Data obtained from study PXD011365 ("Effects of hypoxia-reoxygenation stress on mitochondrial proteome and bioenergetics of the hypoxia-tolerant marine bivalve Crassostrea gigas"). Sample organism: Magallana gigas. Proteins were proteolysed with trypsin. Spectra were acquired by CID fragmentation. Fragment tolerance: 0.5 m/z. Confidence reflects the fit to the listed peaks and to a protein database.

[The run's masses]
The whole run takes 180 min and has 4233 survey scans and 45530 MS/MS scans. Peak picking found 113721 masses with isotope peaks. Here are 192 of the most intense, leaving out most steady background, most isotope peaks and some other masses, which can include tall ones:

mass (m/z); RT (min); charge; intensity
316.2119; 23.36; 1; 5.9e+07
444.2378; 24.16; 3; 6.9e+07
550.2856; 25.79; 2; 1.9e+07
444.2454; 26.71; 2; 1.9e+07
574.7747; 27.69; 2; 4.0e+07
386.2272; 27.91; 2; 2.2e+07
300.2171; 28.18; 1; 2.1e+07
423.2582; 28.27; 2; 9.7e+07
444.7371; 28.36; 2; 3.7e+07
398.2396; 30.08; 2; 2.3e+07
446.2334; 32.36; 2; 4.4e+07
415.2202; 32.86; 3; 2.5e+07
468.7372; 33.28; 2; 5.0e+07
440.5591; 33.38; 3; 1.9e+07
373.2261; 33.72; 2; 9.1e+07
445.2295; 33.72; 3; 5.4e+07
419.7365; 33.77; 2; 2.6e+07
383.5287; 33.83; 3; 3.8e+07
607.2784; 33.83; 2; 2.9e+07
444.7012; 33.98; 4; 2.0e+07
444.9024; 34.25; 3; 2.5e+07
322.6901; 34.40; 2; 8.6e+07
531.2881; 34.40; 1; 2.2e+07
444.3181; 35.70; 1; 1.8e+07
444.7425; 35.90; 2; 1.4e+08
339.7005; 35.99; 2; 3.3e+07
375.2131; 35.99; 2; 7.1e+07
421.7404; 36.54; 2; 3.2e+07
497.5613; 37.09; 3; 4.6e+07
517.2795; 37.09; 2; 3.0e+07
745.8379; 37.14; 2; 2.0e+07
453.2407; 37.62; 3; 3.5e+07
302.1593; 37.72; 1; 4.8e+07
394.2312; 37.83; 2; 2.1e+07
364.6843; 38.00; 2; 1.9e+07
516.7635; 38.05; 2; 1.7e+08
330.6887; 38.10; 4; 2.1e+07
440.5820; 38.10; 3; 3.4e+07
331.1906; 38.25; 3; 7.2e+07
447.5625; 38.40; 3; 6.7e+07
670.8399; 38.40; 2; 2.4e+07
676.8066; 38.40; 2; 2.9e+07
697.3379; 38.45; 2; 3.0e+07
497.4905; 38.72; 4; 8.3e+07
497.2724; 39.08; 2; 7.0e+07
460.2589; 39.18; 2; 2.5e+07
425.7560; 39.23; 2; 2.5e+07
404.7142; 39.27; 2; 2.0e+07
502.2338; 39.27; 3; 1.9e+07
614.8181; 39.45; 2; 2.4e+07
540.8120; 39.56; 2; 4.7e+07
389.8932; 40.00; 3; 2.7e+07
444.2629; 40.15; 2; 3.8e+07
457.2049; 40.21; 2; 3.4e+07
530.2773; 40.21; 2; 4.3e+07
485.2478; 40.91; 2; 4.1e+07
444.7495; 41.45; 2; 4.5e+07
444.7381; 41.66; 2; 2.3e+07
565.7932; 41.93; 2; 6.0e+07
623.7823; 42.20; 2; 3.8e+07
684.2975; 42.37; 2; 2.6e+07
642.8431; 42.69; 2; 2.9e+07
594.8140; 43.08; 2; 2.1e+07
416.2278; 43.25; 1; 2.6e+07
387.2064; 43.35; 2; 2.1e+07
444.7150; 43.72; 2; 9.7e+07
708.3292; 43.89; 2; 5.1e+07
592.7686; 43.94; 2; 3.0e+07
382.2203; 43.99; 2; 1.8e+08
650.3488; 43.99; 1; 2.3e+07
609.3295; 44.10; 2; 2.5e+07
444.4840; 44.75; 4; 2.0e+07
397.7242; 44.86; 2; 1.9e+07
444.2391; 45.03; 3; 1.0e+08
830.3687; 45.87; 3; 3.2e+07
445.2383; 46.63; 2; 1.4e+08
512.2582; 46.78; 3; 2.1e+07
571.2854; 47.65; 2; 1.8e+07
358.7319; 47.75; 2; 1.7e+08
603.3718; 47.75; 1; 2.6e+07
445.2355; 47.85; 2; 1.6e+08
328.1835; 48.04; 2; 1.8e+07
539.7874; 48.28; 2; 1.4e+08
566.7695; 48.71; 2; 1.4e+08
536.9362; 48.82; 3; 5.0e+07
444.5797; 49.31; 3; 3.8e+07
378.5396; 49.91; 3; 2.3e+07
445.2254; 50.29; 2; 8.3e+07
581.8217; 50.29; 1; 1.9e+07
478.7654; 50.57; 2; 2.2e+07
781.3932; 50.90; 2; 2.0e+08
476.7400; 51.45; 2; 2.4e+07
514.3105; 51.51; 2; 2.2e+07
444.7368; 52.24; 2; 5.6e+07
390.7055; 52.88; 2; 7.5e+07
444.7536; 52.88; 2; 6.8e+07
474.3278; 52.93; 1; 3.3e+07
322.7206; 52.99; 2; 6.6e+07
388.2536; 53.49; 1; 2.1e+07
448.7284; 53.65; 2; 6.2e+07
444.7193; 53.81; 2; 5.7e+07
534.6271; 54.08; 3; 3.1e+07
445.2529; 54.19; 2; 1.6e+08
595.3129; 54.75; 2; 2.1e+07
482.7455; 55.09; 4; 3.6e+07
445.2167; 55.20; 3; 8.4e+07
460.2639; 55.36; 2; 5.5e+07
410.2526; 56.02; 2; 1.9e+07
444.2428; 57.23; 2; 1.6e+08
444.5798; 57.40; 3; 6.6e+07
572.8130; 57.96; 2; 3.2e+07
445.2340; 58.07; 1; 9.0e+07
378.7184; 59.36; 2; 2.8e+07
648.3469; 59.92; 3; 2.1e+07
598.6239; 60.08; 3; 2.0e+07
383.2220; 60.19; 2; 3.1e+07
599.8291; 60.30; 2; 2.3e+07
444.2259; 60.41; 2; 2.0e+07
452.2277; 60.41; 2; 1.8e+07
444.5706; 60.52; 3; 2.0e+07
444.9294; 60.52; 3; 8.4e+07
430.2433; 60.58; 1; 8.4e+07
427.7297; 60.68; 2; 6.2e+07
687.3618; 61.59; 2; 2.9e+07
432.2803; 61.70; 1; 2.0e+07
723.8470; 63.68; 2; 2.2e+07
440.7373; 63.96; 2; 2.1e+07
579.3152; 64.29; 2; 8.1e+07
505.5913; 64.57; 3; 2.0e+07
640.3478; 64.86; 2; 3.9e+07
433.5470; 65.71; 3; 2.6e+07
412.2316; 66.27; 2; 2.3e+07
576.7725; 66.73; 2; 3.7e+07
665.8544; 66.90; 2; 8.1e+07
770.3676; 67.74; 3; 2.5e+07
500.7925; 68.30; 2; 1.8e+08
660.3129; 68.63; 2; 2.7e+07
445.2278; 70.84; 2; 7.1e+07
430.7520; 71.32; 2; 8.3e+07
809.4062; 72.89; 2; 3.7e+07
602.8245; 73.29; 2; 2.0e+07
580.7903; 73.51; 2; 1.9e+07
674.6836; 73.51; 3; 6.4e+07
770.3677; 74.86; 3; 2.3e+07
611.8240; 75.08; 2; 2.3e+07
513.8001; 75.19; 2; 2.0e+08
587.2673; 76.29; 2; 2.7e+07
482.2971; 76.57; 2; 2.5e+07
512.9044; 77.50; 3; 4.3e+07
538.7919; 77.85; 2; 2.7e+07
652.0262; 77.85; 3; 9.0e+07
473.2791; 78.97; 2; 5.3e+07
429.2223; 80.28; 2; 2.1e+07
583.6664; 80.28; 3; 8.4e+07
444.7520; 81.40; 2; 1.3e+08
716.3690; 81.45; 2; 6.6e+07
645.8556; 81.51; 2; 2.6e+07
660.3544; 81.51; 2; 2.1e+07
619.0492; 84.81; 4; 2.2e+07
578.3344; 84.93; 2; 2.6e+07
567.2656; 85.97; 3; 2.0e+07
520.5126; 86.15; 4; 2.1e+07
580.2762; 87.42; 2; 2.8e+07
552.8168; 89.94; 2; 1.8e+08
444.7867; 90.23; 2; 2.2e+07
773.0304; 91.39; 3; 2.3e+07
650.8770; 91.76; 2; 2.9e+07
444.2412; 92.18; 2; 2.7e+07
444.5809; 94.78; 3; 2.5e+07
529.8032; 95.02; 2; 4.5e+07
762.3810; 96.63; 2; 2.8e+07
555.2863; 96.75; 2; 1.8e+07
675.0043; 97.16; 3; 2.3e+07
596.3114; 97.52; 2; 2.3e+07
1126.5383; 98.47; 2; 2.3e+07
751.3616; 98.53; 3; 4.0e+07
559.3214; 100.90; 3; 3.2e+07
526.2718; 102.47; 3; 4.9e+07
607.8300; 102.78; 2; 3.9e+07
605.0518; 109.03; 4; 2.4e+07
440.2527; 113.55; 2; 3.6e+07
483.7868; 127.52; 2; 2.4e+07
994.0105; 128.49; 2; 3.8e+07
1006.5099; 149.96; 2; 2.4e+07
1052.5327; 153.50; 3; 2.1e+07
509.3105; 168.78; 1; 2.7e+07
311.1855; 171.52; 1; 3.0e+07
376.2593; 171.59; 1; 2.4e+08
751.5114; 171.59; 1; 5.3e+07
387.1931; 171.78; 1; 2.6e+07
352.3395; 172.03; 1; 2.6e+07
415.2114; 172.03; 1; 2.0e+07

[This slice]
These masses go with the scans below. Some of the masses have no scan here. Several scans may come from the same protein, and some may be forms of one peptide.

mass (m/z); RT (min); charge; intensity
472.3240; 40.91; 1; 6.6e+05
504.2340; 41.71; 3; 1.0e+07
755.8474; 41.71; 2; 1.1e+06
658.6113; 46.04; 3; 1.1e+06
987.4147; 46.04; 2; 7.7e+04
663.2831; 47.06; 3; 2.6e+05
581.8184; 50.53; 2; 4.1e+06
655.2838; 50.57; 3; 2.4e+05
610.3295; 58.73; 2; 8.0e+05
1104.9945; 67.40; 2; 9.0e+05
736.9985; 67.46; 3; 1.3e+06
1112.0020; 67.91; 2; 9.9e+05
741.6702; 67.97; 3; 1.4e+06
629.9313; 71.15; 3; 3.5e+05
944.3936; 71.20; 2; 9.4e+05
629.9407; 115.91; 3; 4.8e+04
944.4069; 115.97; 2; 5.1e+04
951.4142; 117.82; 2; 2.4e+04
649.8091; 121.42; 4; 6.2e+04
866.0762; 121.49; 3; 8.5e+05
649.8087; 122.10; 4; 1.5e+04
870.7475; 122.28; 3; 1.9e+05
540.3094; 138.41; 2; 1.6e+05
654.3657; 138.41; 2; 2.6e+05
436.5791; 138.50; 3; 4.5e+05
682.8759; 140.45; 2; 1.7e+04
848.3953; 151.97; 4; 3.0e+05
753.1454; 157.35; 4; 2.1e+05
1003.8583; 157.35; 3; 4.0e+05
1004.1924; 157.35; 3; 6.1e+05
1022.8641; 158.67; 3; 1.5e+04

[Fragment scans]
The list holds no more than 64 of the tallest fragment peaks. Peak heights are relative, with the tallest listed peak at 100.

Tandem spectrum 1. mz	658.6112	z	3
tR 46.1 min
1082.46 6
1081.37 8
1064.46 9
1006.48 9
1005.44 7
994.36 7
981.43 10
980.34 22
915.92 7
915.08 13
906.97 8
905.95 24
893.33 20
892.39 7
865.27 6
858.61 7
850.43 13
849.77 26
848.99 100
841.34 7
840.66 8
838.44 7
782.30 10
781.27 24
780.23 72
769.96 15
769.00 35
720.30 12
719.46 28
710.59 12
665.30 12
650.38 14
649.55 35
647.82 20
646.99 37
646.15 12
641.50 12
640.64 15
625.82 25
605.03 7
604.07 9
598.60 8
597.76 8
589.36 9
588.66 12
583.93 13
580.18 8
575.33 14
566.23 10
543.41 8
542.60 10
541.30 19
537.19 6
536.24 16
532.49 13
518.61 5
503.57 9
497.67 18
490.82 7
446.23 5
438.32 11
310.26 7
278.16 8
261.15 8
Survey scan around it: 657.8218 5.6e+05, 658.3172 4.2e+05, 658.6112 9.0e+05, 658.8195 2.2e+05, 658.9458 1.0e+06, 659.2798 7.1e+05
Top hit: YNC(+57.02)VEKAESIDEC(+57.02)DNK
Reliability: 0.99
Source protein: Uncharacterized protein (A0A8W8M9W7, Magallana gigas)
Peak assignments:
261.15,y(2)
536.24,y(4)
665.30,y(5)
780.23,y(6)
893.33,y(7)
980.34,y(8)
490.82,y(8)^2
719.46,y(12)^2
769.00,y(13)^2
848.99,y(14)^2
278.16,b(2)
865.27,b(7)
994.36,b(8)
497.67,b(8)^2
1081.37,b(9)
541.30,b(9)^2
597.76,b(10)^2
781.27,y(6) isotope
981.43,y(8) isotope
1082.46,b(9) isotope

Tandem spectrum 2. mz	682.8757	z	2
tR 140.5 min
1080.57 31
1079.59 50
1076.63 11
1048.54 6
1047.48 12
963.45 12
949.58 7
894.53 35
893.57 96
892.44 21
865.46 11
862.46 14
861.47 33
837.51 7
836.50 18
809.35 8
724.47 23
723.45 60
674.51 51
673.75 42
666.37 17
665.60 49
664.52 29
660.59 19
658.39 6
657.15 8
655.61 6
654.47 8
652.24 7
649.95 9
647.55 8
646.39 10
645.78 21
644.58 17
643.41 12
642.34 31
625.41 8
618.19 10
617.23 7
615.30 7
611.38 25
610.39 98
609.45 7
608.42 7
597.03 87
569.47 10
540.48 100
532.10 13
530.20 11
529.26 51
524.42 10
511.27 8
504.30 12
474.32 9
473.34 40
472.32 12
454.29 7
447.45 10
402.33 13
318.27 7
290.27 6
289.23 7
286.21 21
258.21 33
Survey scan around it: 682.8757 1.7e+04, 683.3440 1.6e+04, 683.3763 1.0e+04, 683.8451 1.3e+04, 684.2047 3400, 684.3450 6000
Top hit: (+57.02)-DLWGLIHAINR
Reliability: 0.70
Source protein: Uncharacterized protein (A0A8W8M9W7, Magallana gigas), if the peptide is right
Peak assignments:
289.23,y(2)
402.33,y(3)
473.34,y(4)
610.39,y(5)
723.45,y(6)
836.50,y(7)
893.57,y(8)
447.45,y(8)^2
1079.59,y(9)
540.48,y(9)^2
597.03,y(10)^2
286.21,b(2)
472.32,b(3)
529.26,b(4)
642.34,b(5)
892.44,b(7)
963.45,b(8)
1076.63,b(9)
454.29,b(3)-18
511.27,b(4)-18
258.21,a(2)
673.75,parent-18^2
474.32,y(4) isotope
530.20,b(4) isotope
611.38,y(5) isotope
643.41,b(5) isotope
724.47,y(6) isotope
837.51,y(7) isotope
894.53,y(8) isotope
1080.57,y(9) isotope

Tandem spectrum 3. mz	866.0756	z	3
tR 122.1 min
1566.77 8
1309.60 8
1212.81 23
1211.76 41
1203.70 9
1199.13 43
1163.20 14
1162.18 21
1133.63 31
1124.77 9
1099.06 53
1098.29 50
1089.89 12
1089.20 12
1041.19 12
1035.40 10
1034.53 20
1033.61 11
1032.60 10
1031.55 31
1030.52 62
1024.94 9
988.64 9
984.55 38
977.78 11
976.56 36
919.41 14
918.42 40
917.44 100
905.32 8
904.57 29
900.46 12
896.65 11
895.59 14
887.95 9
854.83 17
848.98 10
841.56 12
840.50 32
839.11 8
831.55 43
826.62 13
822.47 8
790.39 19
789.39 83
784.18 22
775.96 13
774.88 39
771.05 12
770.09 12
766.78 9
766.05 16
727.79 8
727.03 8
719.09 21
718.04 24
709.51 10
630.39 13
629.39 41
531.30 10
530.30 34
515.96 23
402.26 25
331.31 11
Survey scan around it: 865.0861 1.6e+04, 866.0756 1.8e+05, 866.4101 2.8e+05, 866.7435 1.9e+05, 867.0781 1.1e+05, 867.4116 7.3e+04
Top hit: AESIDEC(+57.02)DNKFGSILQC(+57.02)VQAGVR
Reliability: 0.99
Source protein: Uncharacterized protein (A0A8W8M9W7, Magallana gigas)
Peak assignments:
331.31,y(3)
402.26,y(4)
530.30,y(5)
629.39,y(6)
789.39,y(7)
917.44,y(8)
1030.52,y(9)
718.04,y(13)^2
839.11,y(15)^2
976.56,y(17)^2
1041.19,y(18)^2
1309.60,b(11)
727.79,b(13)^2
1566.77,b(14)
784.18,b(14)^2
840.50,b(15)^2
904.57,b(16)^2
984.55,b(17)^2
1133.63,b(20)^2
1162.18,b(21)^2
1211.76,b(22)^2
900.46,y(8)-17
774.88,b(14)-18^2
831.55,b(15)-18^2
895.59,b(16)-18^2
1024.94,b(18)-18^2
1098.29,b(19)^2 or y(19)^2
531.30,y(5) isotope
630.39,y(6) isotope
790.39,y(7) isotope
918.42,y(8) isotope
1031.55,y(9) isotope

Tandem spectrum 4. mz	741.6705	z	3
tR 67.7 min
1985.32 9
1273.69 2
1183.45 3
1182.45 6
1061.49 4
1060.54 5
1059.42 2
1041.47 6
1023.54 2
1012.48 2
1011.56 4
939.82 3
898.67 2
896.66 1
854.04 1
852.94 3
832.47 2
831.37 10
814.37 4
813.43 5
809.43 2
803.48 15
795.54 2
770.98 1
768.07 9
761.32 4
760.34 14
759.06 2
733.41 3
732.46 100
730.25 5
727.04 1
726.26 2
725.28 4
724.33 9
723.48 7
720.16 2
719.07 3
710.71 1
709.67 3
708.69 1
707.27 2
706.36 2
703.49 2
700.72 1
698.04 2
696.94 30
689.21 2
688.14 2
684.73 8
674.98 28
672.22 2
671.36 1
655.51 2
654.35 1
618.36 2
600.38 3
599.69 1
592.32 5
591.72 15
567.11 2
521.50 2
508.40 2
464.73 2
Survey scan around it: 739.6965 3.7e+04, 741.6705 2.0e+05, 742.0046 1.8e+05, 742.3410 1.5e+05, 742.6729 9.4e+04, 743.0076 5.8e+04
Top hit: NTESSVAAAPLPEGYNDGC(+71.04)TR
Reliability: 0.35
Source protein: Uncharacterized protein (A0A8W8M9W7, Magallana gigas), if the peptide is right
Peak assignments:
1182.45,y(10)
591.72,y(10)^2
696.94,y(12)^2
732.46,y(13)^2
768.07,y(14)^2
803.48,y(15)^2
852.94,y(16)^2
939.82,y(18)^2
689.21,b(7)
760.34,b(8)
831.37,b(9)
1041.47,b(11)
723.48,y(13)-18^2
600.38,b(6)-18
672.22,b(7)-17
813.43,b(9)-18
761.32,b(8) isotope
832.47,b(9) isotope
1183.45,y(10) isotope

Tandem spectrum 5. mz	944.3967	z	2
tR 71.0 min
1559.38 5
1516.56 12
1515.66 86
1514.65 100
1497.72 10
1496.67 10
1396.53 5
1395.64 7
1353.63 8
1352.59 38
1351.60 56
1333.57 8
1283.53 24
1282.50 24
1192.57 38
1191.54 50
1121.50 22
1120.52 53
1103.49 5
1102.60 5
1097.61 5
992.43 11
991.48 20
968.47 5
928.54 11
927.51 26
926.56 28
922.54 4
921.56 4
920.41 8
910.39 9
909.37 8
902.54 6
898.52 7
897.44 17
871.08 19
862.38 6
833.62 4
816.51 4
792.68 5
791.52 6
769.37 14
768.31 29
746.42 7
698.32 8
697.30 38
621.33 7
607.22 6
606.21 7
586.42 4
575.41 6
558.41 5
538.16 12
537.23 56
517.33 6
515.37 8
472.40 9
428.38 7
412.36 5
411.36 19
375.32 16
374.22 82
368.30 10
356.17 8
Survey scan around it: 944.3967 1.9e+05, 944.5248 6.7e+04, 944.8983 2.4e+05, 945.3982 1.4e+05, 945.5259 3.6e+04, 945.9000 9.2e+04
Top hit: EAEYIGKEAEAC(+57.02)YPEE
Reliability: 0.99
Source protein: Uncharacterized protein (A0A8W8M9W7, Magallana gigas)
Peak assignments:
374.22,y(3)
537.23,y(4)
697.30,y(5)
768.31,y(6)
897.44,y(7)
968.47,y(8)
1282.50,y(11)
1395.64,y(12)
606.21,b(5)
791.52,b(7)
920.41,b(8)
991.48,b(9)
1120.52,b(10)
1191.54,b(11)
1351.60,b(12)
1514.65,b(13)
356.17,y(3)-18
902.54,b(8)-18
1102.60,b(10)-18
1333.57,b(12)-18
1496.67,b(13)-18
871.08,b(15)^2 or y(15)-18^2
375.32,y(3) isotope
538.16,y(4) isotope
769.37,y(6) isotope
898.52,y(7) isotope
921.56,b(8) isotope
992.43,b(9) isotope
1121.50,b(10) isotope
1192.57,b(11) isotope
1283.53,y(11) isotope
1352.59,b(12) isotope
1396.53,y(12) isotope
1497.72,b(13)-18 isotope
1515.66,b(13) isotope

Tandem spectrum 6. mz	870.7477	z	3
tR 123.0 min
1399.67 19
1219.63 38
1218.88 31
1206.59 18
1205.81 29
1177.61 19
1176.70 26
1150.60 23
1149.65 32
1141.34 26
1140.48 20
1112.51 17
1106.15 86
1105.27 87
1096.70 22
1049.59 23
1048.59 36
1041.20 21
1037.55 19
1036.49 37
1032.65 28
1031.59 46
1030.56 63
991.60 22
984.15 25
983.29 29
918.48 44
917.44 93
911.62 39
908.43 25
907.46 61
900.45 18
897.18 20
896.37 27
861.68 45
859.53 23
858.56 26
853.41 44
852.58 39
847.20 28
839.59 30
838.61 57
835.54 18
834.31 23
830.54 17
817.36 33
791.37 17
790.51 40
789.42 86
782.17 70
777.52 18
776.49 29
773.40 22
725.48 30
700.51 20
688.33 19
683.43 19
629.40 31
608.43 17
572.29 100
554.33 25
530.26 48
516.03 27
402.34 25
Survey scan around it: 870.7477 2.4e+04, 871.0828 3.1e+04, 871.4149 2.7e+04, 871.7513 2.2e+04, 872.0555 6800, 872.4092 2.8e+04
Compared with scan 3, this peptide measures about 14.02 Da heavier. Recurring here: that scan's y(4), y(5), y(6), y(7), y(8) and y(9). Shifted by that mass, divided by the ion's charge: that scan's b(16)^2 to 911.62, b(17)^2 to 991.60, b(20)^2 to 1140.48, b(22)^2 to 1218.88.
Top hit: AESIDEC(+71.04)DNKFGSILQC(+57.02)VQAGVR
Reliability: 0.75
Source protein: Uncharacterized protein (A0A8W8M9W7, Magallana gigas), if the peptide is right
Peak assignments:
402.34,y(4)
530.26,y(5)
629.40,y(6)
789.42,y(7)
917.44,y(8)
1030.56,y(9)
572.29,y(10)^2
782.17,y(14)^2
896.37,y(16)^2
1205.81,y(21)^2
911.62,b(16)^2
991.60,b(17)^2
1041.20,b(18)^2
1105.27,b(19)^2
1140.48,b(20)^2
1218.88,b(22)^2
900.45,y(8)-17
725.48,b(13)-18^2
847.20,y(22)^3 or b(15)^2
790.51,y(7) isotope
918.48,y(8) isotope
1031.59,y(9) isotope

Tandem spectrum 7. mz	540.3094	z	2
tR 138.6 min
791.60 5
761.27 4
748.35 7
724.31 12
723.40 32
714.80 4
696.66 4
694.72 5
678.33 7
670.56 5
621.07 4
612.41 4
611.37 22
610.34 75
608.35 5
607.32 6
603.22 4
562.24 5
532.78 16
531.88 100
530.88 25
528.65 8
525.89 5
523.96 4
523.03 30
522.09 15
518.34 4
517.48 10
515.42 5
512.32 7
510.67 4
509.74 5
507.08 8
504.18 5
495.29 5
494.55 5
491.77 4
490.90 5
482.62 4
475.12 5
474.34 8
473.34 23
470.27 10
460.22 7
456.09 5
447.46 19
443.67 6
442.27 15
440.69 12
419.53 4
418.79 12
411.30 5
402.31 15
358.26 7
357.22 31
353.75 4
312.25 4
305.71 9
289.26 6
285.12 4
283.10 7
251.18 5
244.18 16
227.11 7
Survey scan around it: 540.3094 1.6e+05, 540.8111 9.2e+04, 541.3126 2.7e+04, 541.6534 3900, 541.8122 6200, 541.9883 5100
Top hit: WGLIHAINR
Reliability: 0.99
Source protein: Uncharacterized protein (A0A8W8M9W7, Magallana gigas)
Peak assignments:
289.26,y(2)
402.31,y(3)
473.34,y(4)
610.34,y(5)
305.71,y(5)^2
723.40,y(6)
418.79,y(7)^2
447.46,y(8)^2
244.18,b(2)
357.22,b(3)
470.27,b(4)
607.32,b(5)
678.33,b(6)
791.60,b(7)
442.27,a(4)
358.26,b(3) isotope
474.34,y(4) isotope
611.37,y(5) isotope
724.31,y(6) isotope

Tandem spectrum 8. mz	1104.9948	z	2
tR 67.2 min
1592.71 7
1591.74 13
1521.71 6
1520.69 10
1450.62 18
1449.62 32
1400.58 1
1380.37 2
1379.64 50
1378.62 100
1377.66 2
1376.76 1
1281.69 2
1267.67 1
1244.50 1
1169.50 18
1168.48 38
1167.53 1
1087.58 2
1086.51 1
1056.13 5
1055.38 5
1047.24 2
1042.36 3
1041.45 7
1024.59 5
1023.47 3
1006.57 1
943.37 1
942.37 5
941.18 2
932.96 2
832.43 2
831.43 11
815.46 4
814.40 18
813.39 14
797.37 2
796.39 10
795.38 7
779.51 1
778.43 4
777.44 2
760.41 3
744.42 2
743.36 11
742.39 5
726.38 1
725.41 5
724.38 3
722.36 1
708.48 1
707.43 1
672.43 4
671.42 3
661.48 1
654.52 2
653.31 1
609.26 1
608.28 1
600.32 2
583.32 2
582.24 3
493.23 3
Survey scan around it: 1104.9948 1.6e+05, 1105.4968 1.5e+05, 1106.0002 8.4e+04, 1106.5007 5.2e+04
Top hit: NTESSVAAAPLPEGYNDGC(+57.02)TR
Reliability: 0.99
Source protein: Uncharacterized protein (A0A8W8M9W7, Magallana gigas)
Peak assignments:
493.23,y(4)
608.28,y(5)
942.37,y(8)
1168.48,y(10)
1281.69,y(11)
1378.62,y(12)
1449.62,y(13)
725.41,y(13)^2
1520.69,y(14)
1591.74,y(15)
796.39,y(15)^2
760.41,b(8)
831.43,b(9)
1041.45,b(11)
1267.67,b(13)
600.32,b(6)-18
671.42,b(7)-18
672.43,b(7)-17
742.39,b(8)-18
743.36,b(8)-17
813.39,b(9)-18
814.40,b(9)-17
1023.47,b(11)-18
1024.59,b(11)-17
744.42,b(8)-17 isotope
815.46,b(9)-17 isotope
832.43,b(9) isotope
943.37,y(8) isotope
1042.36,b(11) isotope
1169.50,y(10) isotope
1379.64,y(12) isotope
1450.62,y(13) isotope
1521.71,y(14) isotope
1592.71,y(15) isotope

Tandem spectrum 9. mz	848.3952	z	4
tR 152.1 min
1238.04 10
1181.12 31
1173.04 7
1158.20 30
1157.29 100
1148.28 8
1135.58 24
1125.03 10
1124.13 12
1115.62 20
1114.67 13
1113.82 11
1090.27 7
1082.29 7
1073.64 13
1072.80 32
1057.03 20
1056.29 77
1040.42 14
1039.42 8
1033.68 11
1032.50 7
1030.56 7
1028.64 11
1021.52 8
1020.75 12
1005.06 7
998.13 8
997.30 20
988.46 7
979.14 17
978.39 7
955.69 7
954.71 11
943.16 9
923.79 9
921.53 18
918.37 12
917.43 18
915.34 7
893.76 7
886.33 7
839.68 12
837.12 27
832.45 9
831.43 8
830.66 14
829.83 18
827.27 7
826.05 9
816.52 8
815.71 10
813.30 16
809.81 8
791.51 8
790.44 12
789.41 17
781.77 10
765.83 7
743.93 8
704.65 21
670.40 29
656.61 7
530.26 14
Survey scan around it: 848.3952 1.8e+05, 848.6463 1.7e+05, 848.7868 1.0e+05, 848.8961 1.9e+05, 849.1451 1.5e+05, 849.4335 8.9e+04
Top hit: YNC(+57.02)VEKAESIDEC(+57.02)DNKFGSILQC(+57.02)VQAGVR selected as M+1
Reliability: 0.70
Lower-ranked matches: YN(+0.98)C(+57.02)VEKAESIDEC(+57.02)DNKFGSILQC(+57.02)VQAGVR, 0.05
Source protein: Uncharacterized protein (A0A8W8M9W7, Magallana gigas), if the peptide is right
Peak assignments, taking the likeliest candidate:
530.26,y(5)
789.41,y(7)
917.43,y(8)
1030.56,y(9)
978.39,b(16)^2
1124.13,b(19)^2
1072.80,b(28)^3
918.37,y(8) isotope

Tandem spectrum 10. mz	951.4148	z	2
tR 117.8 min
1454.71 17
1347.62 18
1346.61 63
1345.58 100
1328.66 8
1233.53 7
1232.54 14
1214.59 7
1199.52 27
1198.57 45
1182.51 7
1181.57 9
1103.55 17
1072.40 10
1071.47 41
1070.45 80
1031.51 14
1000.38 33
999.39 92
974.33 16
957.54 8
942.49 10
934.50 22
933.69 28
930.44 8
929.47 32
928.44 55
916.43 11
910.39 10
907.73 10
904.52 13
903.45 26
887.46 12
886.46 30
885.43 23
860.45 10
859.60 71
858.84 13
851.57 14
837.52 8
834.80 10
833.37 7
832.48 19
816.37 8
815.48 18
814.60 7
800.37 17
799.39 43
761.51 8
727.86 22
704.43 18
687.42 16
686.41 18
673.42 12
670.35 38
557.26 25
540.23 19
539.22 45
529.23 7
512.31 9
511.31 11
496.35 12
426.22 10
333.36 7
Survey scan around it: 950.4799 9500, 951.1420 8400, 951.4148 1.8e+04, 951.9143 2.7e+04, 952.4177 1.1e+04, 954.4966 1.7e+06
Top hit: EAENIFQAAEEC(+71.04)YGEK
Reliability: 0.90
Source protein: Uncharacterized protein (A0A8W8M9W7, Magallana gigas)
Peak assignments:
333.36,y(3)
496.35,y(4)
670.35,y(5)
799.39,y(6)
928.44,y(7)
999.39,y(8)
1070.45,y(9)
1198.57,y(10)
1345.58,y(11)
673.42,y(11)^2
851.57,y(14)^2
557.26,b(5)
704.43,b(6)
832.48,b(7)
903.45,b(8)
1103.55,b(10)
1232.54,b(11)
910.39,y(7)-18
1181.57,y(10)-17
426.22,b(4)-18
539.22,b(5)-18
686.41,b(6)-18
814.60,b(7)-18
815.48,b(7)-17
885.43,b(8)-18
886.46,b(8)-17
957.54,b(9)-17
1214.59,b(11)-18
529.23,a(5)
942.49,parent-18^2
800.37,y(6) isotope
816.37,b(7)-17 isotope
833.37,b(7) isotope
887.46,b(8)-17 isotope
904.52,b(8) isotope
929.47,y(7) isotope
1000.38,y(8) isotope
1071.47,y(9) isotope
1182.51,y(10)-17 isotope
1199.52,y(10) isotope
1233.53,b(11) isotope
1346.61,y(11) isotope

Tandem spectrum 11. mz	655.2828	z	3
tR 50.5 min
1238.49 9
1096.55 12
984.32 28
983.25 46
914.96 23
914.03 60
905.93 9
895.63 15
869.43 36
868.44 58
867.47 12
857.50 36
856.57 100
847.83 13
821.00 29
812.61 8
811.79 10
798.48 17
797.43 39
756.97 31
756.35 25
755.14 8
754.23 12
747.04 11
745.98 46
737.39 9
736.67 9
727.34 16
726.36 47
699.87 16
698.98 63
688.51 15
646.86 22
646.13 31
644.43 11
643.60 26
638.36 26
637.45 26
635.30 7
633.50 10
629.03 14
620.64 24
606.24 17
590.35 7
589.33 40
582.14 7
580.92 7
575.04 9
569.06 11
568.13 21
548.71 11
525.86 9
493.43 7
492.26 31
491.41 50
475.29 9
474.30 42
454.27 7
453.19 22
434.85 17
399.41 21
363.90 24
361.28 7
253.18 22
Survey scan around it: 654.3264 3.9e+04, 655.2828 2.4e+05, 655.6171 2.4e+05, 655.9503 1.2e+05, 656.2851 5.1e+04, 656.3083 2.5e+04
Top hit: HDAEN(+0.98)GENDIAAHDIGER
Reliability: 0.98
Source protein: Uncharacterized protein (A0A8W8M9W7, Magallana gigas)
Peak assignments:
361.28,y(3)
474.30,y(4)
589.33,y(5)
726.36,y(6)
363.90,y(6)^2
797.43,y(7)
399.41,y(7)^2
868.44,y(8)
491.41,y(9)^2
606.24,y(11)^2
698.98,y(13)^2
756.35,y(14)^2
821.00,y(15)^2
856.57,y(16)^2
914.03,y(17)^2
253.18,b(2)
453.19,b(4)
568.13,b(5)
754.23,b(7)
983.25,b(9)
1238.49,b(12)
688.51,b(13)^2
745.98,b(14)^2
895.63,b(17)^2
434.85,b(8)^2 or y(8)^2
548.71,b(10)^2 or y(10)^2
1096.55,y(10) or b(10)
454.27,b(4) isotope
475.29,y(4) isotope
590.35,y(5) isotope
727.34,y(6) isotope
755.14,b(7) isotope
798.48,y(7) isotope
869.43,y(8) isotope
984.32,b(9) isotope

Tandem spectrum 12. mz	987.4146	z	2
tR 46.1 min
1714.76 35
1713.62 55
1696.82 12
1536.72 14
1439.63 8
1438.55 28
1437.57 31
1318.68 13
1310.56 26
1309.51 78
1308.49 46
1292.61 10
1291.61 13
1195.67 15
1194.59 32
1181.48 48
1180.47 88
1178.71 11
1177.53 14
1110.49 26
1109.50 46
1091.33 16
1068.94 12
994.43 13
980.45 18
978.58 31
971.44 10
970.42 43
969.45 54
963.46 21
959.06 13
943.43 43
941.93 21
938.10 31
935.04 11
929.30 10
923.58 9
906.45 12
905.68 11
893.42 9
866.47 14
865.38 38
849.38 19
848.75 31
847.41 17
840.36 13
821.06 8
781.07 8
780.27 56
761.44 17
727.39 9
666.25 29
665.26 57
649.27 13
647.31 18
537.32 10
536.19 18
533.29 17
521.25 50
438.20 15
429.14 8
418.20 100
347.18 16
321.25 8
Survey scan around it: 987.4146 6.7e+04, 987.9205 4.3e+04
The same neutral mass as scan 1, in a different charge state and at about the same time. Shared peaks include that scan's b(7), b(8), y(4), y(5), y(6), y(7), y(8) and y(14)^2.
Top hit: YNC(+57.02)VEKAESIDEC(+57.02)DNK
Reliability: 0.99
Source protein: Uncharacterized protein (A0A8W8M9W7, Magallana gigas)
Peak assignments:
536.19,y(4)
665.26,y(5)
780.27,y(6)
893.42,y(7)
980.45,y(8)
1109.50,y(9)
1180.47,y(10)
1308.49,y(11)
1437.57,y(12)
1536.72,y(13)
1696.82,y(14)
848.75,y(14)^2
438.20,b(3)
666.25,b(5)
865.38,b(7)
994.43,b(8)
1194.59,b(10)
1309.51,b(11)
1713.62,b(14)
1091.33,y(9)-18
649.27,b(5)-17
847.41,b(7)-18
1177.53,b(10)-17
1291.61,b(11)-18 or y(11)-17
978.58,parent-18^2
781.07,y(6) isotope
866.47,b(7) isotope
1110.49,y(9) isotope
1178.71,b(10)-17 isotope
1181.48,y(10) isotope
1195.67,b(10) isotope
1310.56,b(11) isotope
1714.76,b(14) isotope

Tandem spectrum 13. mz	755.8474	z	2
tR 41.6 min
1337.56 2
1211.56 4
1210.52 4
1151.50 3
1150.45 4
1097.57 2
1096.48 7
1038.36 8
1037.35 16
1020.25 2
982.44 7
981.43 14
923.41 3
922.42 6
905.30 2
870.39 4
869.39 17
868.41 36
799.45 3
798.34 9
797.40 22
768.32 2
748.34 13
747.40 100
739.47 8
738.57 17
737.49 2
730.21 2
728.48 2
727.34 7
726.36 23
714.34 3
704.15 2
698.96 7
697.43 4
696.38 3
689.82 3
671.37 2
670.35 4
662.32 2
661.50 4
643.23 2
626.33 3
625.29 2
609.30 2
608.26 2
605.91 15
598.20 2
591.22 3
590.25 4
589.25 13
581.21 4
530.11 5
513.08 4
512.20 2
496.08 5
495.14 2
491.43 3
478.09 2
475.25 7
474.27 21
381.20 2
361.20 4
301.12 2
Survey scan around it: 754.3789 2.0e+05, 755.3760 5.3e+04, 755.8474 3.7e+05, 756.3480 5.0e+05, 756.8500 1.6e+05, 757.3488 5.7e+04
Relative to scan 11, this peptide measures about 453.15 Da lighter. The peaks in common include scan 11's y(4), y(5), y(6), y(7), y(8), y(9)^2, y(11)^2 and y(13)^2. Shifted by that mass: that scan's b(7) to 301.12 (b(3) here), b(9) to 530.11 (b(5) here).
Top hit: NGENDIAAHDIGER
Reliability: 0.99
Source protein: Uncharacterized protein (A0A8W8M9W7, Magallana gigas)
Peak assignments:
361.20,y(3)
474.27,y(4)
589.25,y(5)
726.36,y(6)
797.40,y(7)
868.41,y(8)
981.43,y(9)
491.43,y(9)^2
1096.48,y(10)
1210.52,y(11)
605.91,y(11)^2
670.35,y(12)^2
698.96,y(13)^2
301.12,b(3)
530.11,b(5)
643.23,b(6)
714.34,b(7)
922.42,b(9)
1037.35,b(10)
1150.45,b(11)
512.20,b(5)-18
513.08,b(5)-17
625.29,b(6)-18
626.33,b(6)-17
696.38,b(7)-18
768.32,b(8)-17
905.30,b(9)-17
475.25,y(4) isotope
590.25,y(5) isotope
727.34,y(6) isotope
798.34,y(7) isotope
869.39,y(8) isotope
923.41,b(9) isotope
982.44,y(9) isotope
1038.36,b(10) isotope
1097.57,y(10) isotope
1151.50,b(11) isotope
1211.56,y(11) isotope

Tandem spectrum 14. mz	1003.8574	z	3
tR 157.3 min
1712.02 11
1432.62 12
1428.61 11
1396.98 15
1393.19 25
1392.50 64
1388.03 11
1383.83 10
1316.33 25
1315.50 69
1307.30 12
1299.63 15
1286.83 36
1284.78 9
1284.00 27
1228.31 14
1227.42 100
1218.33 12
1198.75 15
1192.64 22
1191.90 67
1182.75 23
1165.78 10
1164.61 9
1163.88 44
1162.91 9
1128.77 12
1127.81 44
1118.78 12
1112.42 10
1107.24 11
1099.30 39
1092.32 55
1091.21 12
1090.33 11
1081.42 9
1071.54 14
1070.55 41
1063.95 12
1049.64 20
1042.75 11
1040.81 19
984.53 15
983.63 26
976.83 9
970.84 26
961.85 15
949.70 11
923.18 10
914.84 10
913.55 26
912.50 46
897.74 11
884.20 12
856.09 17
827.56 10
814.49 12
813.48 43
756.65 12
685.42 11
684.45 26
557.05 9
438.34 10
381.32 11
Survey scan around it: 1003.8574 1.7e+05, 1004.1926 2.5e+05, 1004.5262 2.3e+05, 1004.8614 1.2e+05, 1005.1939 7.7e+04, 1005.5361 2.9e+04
Top hit: ILGC(+57.02)IAGAAGDLLDKLETQSAVEFVGYAK
Reliability: 0.99
Source protein: Uncharacterized protein (A0A8W8M9W7, Magallana gigas)
Peak assignments:
381.32,y(3)
438.34,y(4)
684.45,y(6)
813.48,y(7)
912.50,y(8)
983.63,y(9)
1070.55,y(10)
1198.75,y(11)
1299.63,y(12)
1428.61,y(13)
949.70,y(17)^2
1063.95,y(19)^2
1092.32,y(20)^2
1127.81,y(21)^2
1191.90,y(23)^2
1227.42,y(24)^2
1284.00,y(25)^2
1392.50,y(27)^2
827.56,b(9)
856.09,b(17)^2
970.84,b(19)^2
1049.64,b(21)^2
1099.30,b(22)^2
1163.88,b(23)^2
1286.83,b(25)^2
1315.50,b(26)^2
1396.98,b(27)^2
1432.62,b(28)^2
1118.78,y(21)-18^2
1182.75,y(23)-18^2
1218.33,y(24)-18^2
897.74,b(18)-18^2
1040.81,b(21)-18^2
1090.33,b(22)-18^2
814.49,y(7) isotope
913.55,y(8) isotope
984.53,y(9) isotope
1071.54,y(10) isotope

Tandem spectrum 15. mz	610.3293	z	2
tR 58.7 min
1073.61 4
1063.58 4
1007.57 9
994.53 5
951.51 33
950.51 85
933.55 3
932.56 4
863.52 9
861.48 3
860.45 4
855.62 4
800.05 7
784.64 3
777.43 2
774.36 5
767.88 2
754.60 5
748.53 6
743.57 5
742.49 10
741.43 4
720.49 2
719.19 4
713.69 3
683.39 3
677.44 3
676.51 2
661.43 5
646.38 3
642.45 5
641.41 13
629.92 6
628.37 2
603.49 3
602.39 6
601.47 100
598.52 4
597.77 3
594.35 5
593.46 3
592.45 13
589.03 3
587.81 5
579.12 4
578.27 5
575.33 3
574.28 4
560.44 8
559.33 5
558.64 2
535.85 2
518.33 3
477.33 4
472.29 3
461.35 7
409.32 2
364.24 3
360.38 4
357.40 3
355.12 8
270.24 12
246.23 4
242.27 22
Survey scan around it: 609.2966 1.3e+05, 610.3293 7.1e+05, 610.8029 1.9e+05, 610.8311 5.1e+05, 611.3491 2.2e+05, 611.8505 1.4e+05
Top hit: (+57.02)-VLSDSSLTNVK
Reliability: 0.65
Source protein: Uncharacterized protein (A0A8W8M9W7, Magallana gigas), if the peptide is right
Peak assignments:
246.23,y(2)
360.38,y(3)
461.35,y(4)
661.43,y(6)
748.53,y(7)
863.52,y(8)
950.51,y(9)
1063.58,y(10)
270.24,b(2)
357.40,b(3)
472.29,b(4)
559.33,b(5)
646.38,b(6)
860.45,b(8)
1073.61,b(10)
932.56,y(9)-18
628.37,b(6)-18
741.43,b(7)-18
242.27,a(2)
601.47,parent-18^2
861.48,b(8) isotope
951.51,y(9) isotope

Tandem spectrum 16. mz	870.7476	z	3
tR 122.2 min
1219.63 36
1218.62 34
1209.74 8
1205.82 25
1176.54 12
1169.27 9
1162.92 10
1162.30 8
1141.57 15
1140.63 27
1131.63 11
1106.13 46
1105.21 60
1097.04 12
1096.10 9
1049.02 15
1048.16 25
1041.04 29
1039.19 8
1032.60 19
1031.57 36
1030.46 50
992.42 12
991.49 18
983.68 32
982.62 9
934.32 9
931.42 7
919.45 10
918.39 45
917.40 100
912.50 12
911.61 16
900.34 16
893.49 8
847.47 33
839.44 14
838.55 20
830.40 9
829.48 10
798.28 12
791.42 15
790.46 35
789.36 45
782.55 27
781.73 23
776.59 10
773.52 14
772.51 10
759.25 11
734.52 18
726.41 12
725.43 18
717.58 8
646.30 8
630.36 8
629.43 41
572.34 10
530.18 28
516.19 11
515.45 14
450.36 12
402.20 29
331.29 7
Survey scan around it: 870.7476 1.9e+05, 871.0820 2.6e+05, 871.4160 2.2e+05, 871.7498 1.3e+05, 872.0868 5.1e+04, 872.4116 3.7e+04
Against scan 3, the neutral mass is about 14.02 Da heavier. The peaks in common include that scan's y(3), y(4), y(5), y(6), y(7), y(8) and y(9). Shifted by that mass, divided by the ion's charge: scan 3's b(13)^2 to 734.52, b(15)^2 to 847.47, b(16)^2 to 911.61, b(17)^2 to 991.49, b(20)^2 to 1140.63.
Top hit: AESIDEC(+71.04)DNKFGSILQC(+57.02)VQAGVR
Reliability: 0.70
Source protein: Uncharacterized protein (A0A8W8M9W7, Magallana gigas), if the peptide is right
Peak assignments:
331.29,y(3)
402.20,y(4)
530.18,y(5)
629.43,y(6)
789.36,y(7)
917.40,y(8)
1030.46,y(9)
572.34,y(10)^2
983.68,y(17)^2
1048.16,y(18)^2
1162.30,y(20)^2
1205.82,y(21)^2
516.19,b(5)
934.32,b(8)
1176.54,b(10)
734.52,b(13)^2
847.47,b(15)^2
911.61,b(16)^2
991.49,b(17)^2
1041.04,b(18)^2
1105.21,b(19)^2
1140.63,b(20)^2
1169.27,b(21)^2
1218.62,b(22)^2
900.34,y(8)-17
1039.19,y(18)-18^2
725.43,b(13)-18^2
1096.10,b(19)-18^2
1131.63,b(20)-18^2
1209.74,b(22)-18^2
781.73,y(14)^2 or b(14)-18^2
630.36,y(6) isotope
918.39,y(8) isotope
1031.57,y(9) isotope

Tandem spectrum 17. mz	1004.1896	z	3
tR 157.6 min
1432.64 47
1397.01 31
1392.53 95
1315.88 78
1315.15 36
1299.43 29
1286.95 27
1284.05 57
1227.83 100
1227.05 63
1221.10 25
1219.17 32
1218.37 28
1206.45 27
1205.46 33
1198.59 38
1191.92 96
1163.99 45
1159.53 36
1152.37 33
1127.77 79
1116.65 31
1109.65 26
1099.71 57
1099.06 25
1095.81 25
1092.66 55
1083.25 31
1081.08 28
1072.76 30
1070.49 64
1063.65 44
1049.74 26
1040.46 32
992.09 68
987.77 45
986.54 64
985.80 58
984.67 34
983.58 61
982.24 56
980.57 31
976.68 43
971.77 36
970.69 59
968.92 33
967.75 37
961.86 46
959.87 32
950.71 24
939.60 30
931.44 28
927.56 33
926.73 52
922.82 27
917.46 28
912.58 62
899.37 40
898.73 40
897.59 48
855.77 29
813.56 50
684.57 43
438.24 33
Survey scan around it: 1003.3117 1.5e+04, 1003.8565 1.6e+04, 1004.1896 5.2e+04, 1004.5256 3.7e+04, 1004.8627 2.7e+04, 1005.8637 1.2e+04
Top hit: ILGC(+57.02)IAGAAGDLLDKLETQSAVEFVGYAK selected as M+1
Reliability: 0.85
Source protein: Uncharacterized protein (A0A8W8M9W7, Magallana gigas)
Peak assignments:
438.24,y(4)
684.57,y(6)
813.56,y(7)
912.58,y(8)
983.58,y(9)
1070.49,y(10)
1198.59,y(11)
1299.43,y(12)
1063.65,y(19)^2
1127.77,y(21)^2
1191.92,y(23)^2
1227.05,y(24)^2
1284.05,y(25)^2
1392.53,y(27)^2
855.77,b(17)^2
970.69,b(19)^2
1049.74,b(21)^2
1099.06,b(22)^2
1163.99,b(23)^2
1286.95,b(25)^2
1315.15,b(26)^2
1397.01,b(27)^2
1432.64,b(28)^2
1218.37,y(24)-18^2
984.67,y(9) isotope

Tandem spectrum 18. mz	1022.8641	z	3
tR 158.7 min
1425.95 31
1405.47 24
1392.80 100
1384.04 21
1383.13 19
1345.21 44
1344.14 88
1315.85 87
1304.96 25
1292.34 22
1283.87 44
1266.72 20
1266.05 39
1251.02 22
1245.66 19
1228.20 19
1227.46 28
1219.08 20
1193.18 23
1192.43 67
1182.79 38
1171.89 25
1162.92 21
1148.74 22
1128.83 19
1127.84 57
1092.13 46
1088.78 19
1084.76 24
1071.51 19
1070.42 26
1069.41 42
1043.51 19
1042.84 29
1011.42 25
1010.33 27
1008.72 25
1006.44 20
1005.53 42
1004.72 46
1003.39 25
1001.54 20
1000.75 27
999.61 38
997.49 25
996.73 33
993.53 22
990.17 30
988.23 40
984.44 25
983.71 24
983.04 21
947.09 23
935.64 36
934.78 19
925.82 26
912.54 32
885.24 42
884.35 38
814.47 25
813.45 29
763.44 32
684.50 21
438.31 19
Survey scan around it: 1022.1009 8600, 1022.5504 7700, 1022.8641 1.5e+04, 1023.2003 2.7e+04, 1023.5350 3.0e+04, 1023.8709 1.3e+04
Against scan 14, this peptide measures about 57.02 Da heavier. Shared peaks include that scan's y(4), y(6), y(8), y(9), y(20)^2, y(24)^2 and y(25)^2. Shifted by that mass, divided by the ion's charge: that scan's b(23)^2 to 1192.43, b(26)^2 to 1344.14.
Top hit: (+57.02)-ILGC(+57.02)IAGAAGDLLDKLETQSAVEFVGYAK
Reliability: 0.65
Source protein: Uncharacterized protein (A0A8W8M9W7, Magallana gigas), if the peptide is right
Peak assignments:
438.31,y(4)
684.50,y(6)
912.54,y(8)
983.71,y(9)
1092.13,y(20)^2
1227.46,y(24)^2
1283.87,y(25)^2
763.44,b(15)^2
1042.84,b(20)^2
1192.43,b(23)^2
1266.05,b(24)^2
1344.14,b(26)^2
990.17,b(19)-18^2
813.45,y(7) or b(8)
884.35,b(9) or b(17)^2
1127.84,y(21)^2 or b(22)^2

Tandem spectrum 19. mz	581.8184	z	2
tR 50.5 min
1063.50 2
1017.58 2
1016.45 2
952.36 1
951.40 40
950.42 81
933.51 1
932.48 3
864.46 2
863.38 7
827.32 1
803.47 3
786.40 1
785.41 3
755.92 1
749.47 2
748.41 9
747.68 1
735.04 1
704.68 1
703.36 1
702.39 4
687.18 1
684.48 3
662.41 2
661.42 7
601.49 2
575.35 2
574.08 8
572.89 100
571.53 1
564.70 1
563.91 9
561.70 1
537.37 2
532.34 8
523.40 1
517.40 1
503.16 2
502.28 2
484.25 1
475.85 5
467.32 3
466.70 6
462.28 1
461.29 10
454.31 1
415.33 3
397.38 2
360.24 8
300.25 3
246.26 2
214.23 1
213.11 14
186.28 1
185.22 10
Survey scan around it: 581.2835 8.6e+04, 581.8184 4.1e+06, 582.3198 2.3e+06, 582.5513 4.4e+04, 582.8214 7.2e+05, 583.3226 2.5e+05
Top hit: VLSDSSLTNVK
Reliability: 0.99
Source protein: Uncharacterized protein (A0A8W8M9W7, Magallana gigas)
Peak assignments:
360.24,y(3)
461.29,y(4)
661.42,y(6)
748.41,y(7)
863.38,y(8)
950.42,y(9)
475.85,y(9)^2
532.34,y(10)^2
213.11,b(2)
300.25,b(3)
415.33,b(4)
502.28,b(5)
702.39,b(7)
803.47,b(8)
932.48,y(9)-18
684.48,b(7)-18
785.41,b(8)-18
185.22,a(2)
572.89,parent-18^2
462.28,y(4) isotope
662.41,y(6) isotope
703.36,b(7) isotope
749.47,y(7) isotope
786.40,b(8)-18 isotope
864.46,y(8) isotope
951.40,y(9) isotope

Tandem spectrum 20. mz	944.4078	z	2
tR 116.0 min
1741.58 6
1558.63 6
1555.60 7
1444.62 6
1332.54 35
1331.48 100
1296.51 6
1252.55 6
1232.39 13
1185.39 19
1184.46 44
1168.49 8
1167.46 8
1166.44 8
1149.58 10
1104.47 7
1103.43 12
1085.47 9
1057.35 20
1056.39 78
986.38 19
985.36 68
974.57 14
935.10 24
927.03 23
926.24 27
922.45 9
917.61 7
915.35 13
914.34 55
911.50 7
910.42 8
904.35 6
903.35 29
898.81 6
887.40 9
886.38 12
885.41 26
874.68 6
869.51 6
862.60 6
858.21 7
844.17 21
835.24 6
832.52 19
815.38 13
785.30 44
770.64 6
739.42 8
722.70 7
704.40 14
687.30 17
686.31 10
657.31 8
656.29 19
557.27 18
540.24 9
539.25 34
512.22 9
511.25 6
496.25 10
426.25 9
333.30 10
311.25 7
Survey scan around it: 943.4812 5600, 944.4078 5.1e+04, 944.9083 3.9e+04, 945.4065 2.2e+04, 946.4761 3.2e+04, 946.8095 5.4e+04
Compared with scan 10, this peptide measures about 14.01 Da lighter. The peaks in common include that scan's b(5), b(6), b(7), b(8), b(10), b(11), y(3) and y(4). Shifted by that mass: scan 10's y(5) to 656.29, y(6) to 785.30, y(7) to 914.34, y(8) to 985.36, y(9) to 1056.39.
Top hit: EAENIFQAAEEC(+57.02)YGEK
Reliability: 0.99
Source protein: Uncharacterized protein (A0A8W8M9W7, Magallana gigas)
Peak assignments:
333.30,y(3)
496.25,y(4)
656.29,y(5)
785.30,y(6)
914.34,y(7)
985.36,y(8)
1056.39,y(9)
1184.46,y(10)
1331.48,y(11)
1444.62,y(12)
722.70,y(12)^2
1558.63,y(13)
557.27,b(5)
704.40,b(6)
832.52,b(7)
903.35,b(8)
974.57,b(9)
1103.43,b(10)
1232.39,b(11)
1555.60,b(13)
1166.44,y(10)-18
1167.46,y(10)-17
426.25,b(4)-18
539.25,b(5)-18
686.31,b(6)-18
687.30,b(6)-17
815.38,b(7)-17
885.41,b(8)-18
1085.47,b(10)-18
904.35,b(8) isotope
915.35,y(7) isotope
986.38,y(8) isotope
1057.35,y(9) isotope
1104.47,b(10) isotope
1168.49,y(10)-17 isotope
1185.39,y(10) isotope
1332.54,y(11) isotope

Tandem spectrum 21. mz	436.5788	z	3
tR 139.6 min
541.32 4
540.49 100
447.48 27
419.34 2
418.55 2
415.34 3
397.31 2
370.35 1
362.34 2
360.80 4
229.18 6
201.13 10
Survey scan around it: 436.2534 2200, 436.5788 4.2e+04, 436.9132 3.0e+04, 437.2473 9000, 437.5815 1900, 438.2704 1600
Top hit: DLWGLIHAINR
Reliability: 0.99
Source protein: Uncharacterized protein (A0A8W8M9W7, Magallana gigas)
Peak assignments:
447.48,y(8)^2
540.49,y(9)^2
360.80,y(9)^3
229.18,b(2)
415.34,b(3)
397.31,b(3)-18
201.13,a(2)

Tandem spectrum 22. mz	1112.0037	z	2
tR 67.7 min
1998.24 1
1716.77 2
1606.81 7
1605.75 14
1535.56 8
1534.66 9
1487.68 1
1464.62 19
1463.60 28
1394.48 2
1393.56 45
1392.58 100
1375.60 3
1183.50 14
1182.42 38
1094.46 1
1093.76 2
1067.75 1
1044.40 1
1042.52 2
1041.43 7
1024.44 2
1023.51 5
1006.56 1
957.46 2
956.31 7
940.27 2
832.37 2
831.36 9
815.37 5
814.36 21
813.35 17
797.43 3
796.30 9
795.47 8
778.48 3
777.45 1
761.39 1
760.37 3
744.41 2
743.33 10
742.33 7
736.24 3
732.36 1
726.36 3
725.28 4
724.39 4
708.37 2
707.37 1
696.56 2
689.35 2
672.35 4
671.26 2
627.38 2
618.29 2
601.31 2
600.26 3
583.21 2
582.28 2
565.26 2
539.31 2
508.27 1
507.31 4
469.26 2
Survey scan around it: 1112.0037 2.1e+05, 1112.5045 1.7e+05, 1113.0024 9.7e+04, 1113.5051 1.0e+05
Top hit: NTESSVAAAPLPEGYNDGC(+71.04)TR
Reliability: 0.35
Source protein: Uncharacterized protein (A0A8W8M9W7, Magallana gigas), if the peptide is right
Peak assignments:
507.31,y(4)
736.24,y(6)
956.31,y(8)
1182.42,y(10)
1392.58,y(12)
1463.60,y(13)
1534.66,y(14)
1605.75,y(15)
760.37,b(8)
831.36,b(9)
1041.43,b(11)
1487.68,b(15)
1716.77,b(17)
1375.60,y(12)-17
600.26,b(6)-18
671.26,b(7)-18
672.35,b(7)-17
742.33,b(8)-18
743.33,b(8)-17
813.35,b(9)-18
814.36,b(9)-17
1023.51,b(11)-18
508.27,y(4) isotope
744.41,b(8)-17 isotope
761.39,b(8) isotope
815.37,b(9)-17 isotope
832.37,b(9) isotope
957.46,y(8) isotope
1042.52,b(11) isotope
1183.50,y(10) isotope
1393.56,y(12) isotope
1464.62,y(13) isotope
1535.56,y(14) isotope
1606.81,y(15) isotope

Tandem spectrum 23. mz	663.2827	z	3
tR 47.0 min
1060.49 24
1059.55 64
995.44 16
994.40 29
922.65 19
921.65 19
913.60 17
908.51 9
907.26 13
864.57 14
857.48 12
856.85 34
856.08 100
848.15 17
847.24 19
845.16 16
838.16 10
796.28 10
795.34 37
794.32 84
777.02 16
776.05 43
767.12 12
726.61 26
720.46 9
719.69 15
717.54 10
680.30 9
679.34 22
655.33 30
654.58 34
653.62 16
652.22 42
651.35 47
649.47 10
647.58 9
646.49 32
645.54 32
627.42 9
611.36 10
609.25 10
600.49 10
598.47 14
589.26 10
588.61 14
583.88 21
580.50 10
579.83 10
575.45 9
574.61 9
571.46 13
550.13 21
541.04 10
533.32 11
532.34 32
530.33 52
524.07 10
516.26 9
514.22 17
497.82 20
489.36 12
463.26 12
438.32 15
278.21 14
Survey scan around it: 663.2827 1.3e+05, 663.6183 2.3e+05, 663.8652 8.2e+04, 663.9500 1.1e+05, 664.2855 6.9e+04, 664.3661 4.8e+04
Top hit: no confident match

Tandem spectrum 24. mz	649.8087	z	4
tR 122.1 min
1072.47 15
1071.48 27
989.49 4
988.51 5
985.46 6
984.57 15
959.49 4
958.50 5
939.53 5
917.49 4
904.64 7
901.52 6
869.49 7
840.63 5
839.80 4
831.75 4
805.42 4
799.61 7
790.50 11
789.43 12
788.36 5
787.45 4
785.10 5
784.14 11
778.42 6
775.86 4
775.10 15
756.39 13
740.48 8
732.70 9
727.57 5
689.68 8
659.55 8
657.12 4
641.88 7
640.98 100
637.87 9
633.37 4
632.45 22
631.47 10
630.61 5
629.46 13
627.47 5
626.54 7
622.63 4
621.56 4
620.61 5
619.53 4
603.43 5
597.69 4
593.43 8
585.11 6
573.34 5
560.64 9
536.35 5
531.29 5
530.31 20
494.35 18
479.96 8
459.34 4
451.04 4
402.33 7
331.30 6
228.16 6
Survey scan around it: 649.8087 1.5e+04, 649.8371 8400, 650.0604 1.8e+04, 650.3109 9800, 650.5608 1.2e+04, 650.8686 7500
Same neutral mass as scan 3, at another charge and at about the same time. Shared peaks include scan 3's b(16)^2, b(17)^2, y(3), y(4), y(5), y(6), y(7) and y(8).
Top hit: AESIDEC(+57.02)DNKFGSILQC(+57.02)VQAGVR
Reliability: 0.99
Source protein: Uncharacterized protein (A0A8W8M9W7, Magallana gigas)
Peak assignments:
331.30,y(3)
402.33,y(4)
530.31,y(5)
629.46,y(6)
789.43,y(7)
917.49,y(8)
732.70,y(19)^3
805.42,b(7)
727.57,b(13)^2
784.14,b(14)^2
840.63,b(15)^2
904.64,b(16)^2
984.57,b(17)^2
775.10,b(14)-18^2
531.29,y(5) isotope
630.61,y(6) isotope

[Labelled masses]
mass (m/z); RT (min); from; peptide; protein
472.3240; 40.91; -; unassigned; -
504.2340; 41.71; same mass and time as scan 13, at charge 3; NGENDIAAHDIGER; Uncharacterized protein (A0A8W8M9W7)
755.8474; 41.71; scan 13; NGENDIAAHDIGER; Uncharacterized protein (A0A8W8M9W7)
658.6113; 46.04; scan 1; YNC(+57.02)VEKAESIDEC(+57.02)DNK; Uncharacterized protein (A0A8W8M9W7)
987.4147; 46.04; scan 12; YNC(+57.02)VEKAESIDEC(+57.02)DNK; Uncharacterized protein (A0A8W8M9W7)
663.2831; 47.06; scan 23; unassigned; -
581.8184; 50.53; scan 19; VLSDSSLTNVK; Uncharacterized protein (A0A8W8M9W7)
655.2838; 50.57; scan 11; HDAEN(+0.98)GENDIAAHDIGER; Uncharacterized protein (A0A8W8M9W7)
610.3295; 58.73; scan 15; (+57.02)-VLSDSSLTNVK (uncertain); Uncharacterized protein (A0A8W8M9W7), if the peptide is right
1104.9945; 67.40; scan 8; NTESSVAAAPLPEGYNDGC(+57.02)TR; Uncharacterized protein (A0A8W8M9W7)
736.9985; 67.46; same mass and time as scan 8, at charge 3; NTESSVAAAPLPEGYNDGC(+57.02)TR; Uncharacterized protein (A0A8W8M9W7)
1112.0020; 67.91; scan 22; NTESSVAAAPLPEGYNDGC(+71.04)TR (only a guess); Uncharacterized protein (A0A8W8M9W7), if the peptide is right
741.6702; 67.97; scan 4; NTESSVAAAPLPEGYNDGC(+71.04)TR (only a guess); Uncharacterized protein (A0A8W8M9W7), if the peptide is right
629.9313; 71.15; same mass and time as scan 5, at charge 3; EAEYIGKEAEAC(+57.02)YPEE; Uncharacterized protein (A0A8W8M9W7)
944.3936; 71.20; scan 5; EAEYIGKEAEAC(+57.02)YPEE; Uncharacterized protein (A0A8W8M9W7)
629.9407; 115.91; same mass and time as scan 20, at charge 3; EAENIFQAAEEC(+57.02)YGEK; Uncharacterized protein (A0A8W8M9W7)
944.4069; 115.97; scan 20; EAENIFQAAEEC(+57.02)YGEK; Uncharacterized protein (A0A8W8M9W7)
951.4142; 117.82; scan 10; EAENIFQAAEEC(+71.04)YGEK; Uncharacterized protein (A0A8W8M9W7)
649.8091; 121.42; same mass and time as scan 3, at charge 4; AESIDEC(+57.02)DNKFGSILQC(+57.02)VQAGVR; Uncharacterized protein (A0A8W8M9W7)
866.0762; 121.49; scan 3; AESIDEC(+57.02)DNKFGSILQC(+57.02)VQAGVR; Uncharacterized protein (A0A8W8M9W7)
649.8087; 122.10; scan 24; AESIDEC(+57.02)DNKFGSILQC(+57.02)VQAGVR; Uncharacterized protein (A0A8W8M9W7)
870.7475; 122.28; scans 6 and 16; AESIDEC(+71.04)DNKFGSILQC(+57.02)VQAGVR (uncertain); Uncharacterized protein (A0A8W8M9W7), if the peptide is right
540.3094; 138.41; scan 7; WGLIHAINR; Uncharacterized protein (A0A8W8M9W7)
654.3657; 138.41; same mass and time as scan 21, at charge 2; DLWGLIHAINR; Uncharacterized protein (A0A8W8M9W7)
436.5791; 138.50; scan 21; DLWGLIHAINR; Uncharacterized protein (A0A8W8M9W7)
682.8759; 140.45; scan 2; (+57.02)-DLWGLIHAINR (uncertain); Uncharacterized protein (A0A8W8M9W7), if the peptide is right
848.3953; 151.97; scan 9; YNC(+57.02)VEKAESIDEC(+57.02)DNKFGSILQC(+57.02)VQAGVR selected as M+1 (uncertain); Uncharacterized protein (A0A8W8M9W7), if the peptide is right
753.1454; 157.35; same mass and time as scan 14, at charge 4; ILGC(+57.02)IAGAAGDLLDKLETQSAVEFVGYAK; Uncharacterized protein (A0A8W8M9W7)
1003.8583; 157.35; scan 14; ILGC(+57.02)IAGAAGDLLDKLETQSAVEFVGYAK; Uncharacterized protein (A0A8W8M9W7)
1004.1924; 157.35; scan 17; ILGC(+57.02)IAGAAGDLLDKLETQSAVEFVGYAK selected as M+1; Uncharacterized protein (A0A8W8M9W7)
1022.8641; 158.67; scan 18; (+57.02)-ILGC(+57.02)IAGAAGDLLDKLETQSAVEFVGYAK (uncertain); Uncharacterized protein (A0A8W8M9W7), if the peptide is right

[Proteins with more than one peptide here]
- Scans 1, 3, 5, 7, 8, 10, 11, 12, 13, 14, 17, 19, 20, 21 and 24: 11 peptides of Uncharacterized protein (A0A8W8M9W7, Magallana gigas). These scans cover residues 93-139, 144-154, 169-184, 221-231, 262-282, 298-326 and 335-350 of its 388 residues. Scans 2, 4, 6, 9, 15, 16, 18 and 22 may belong here too.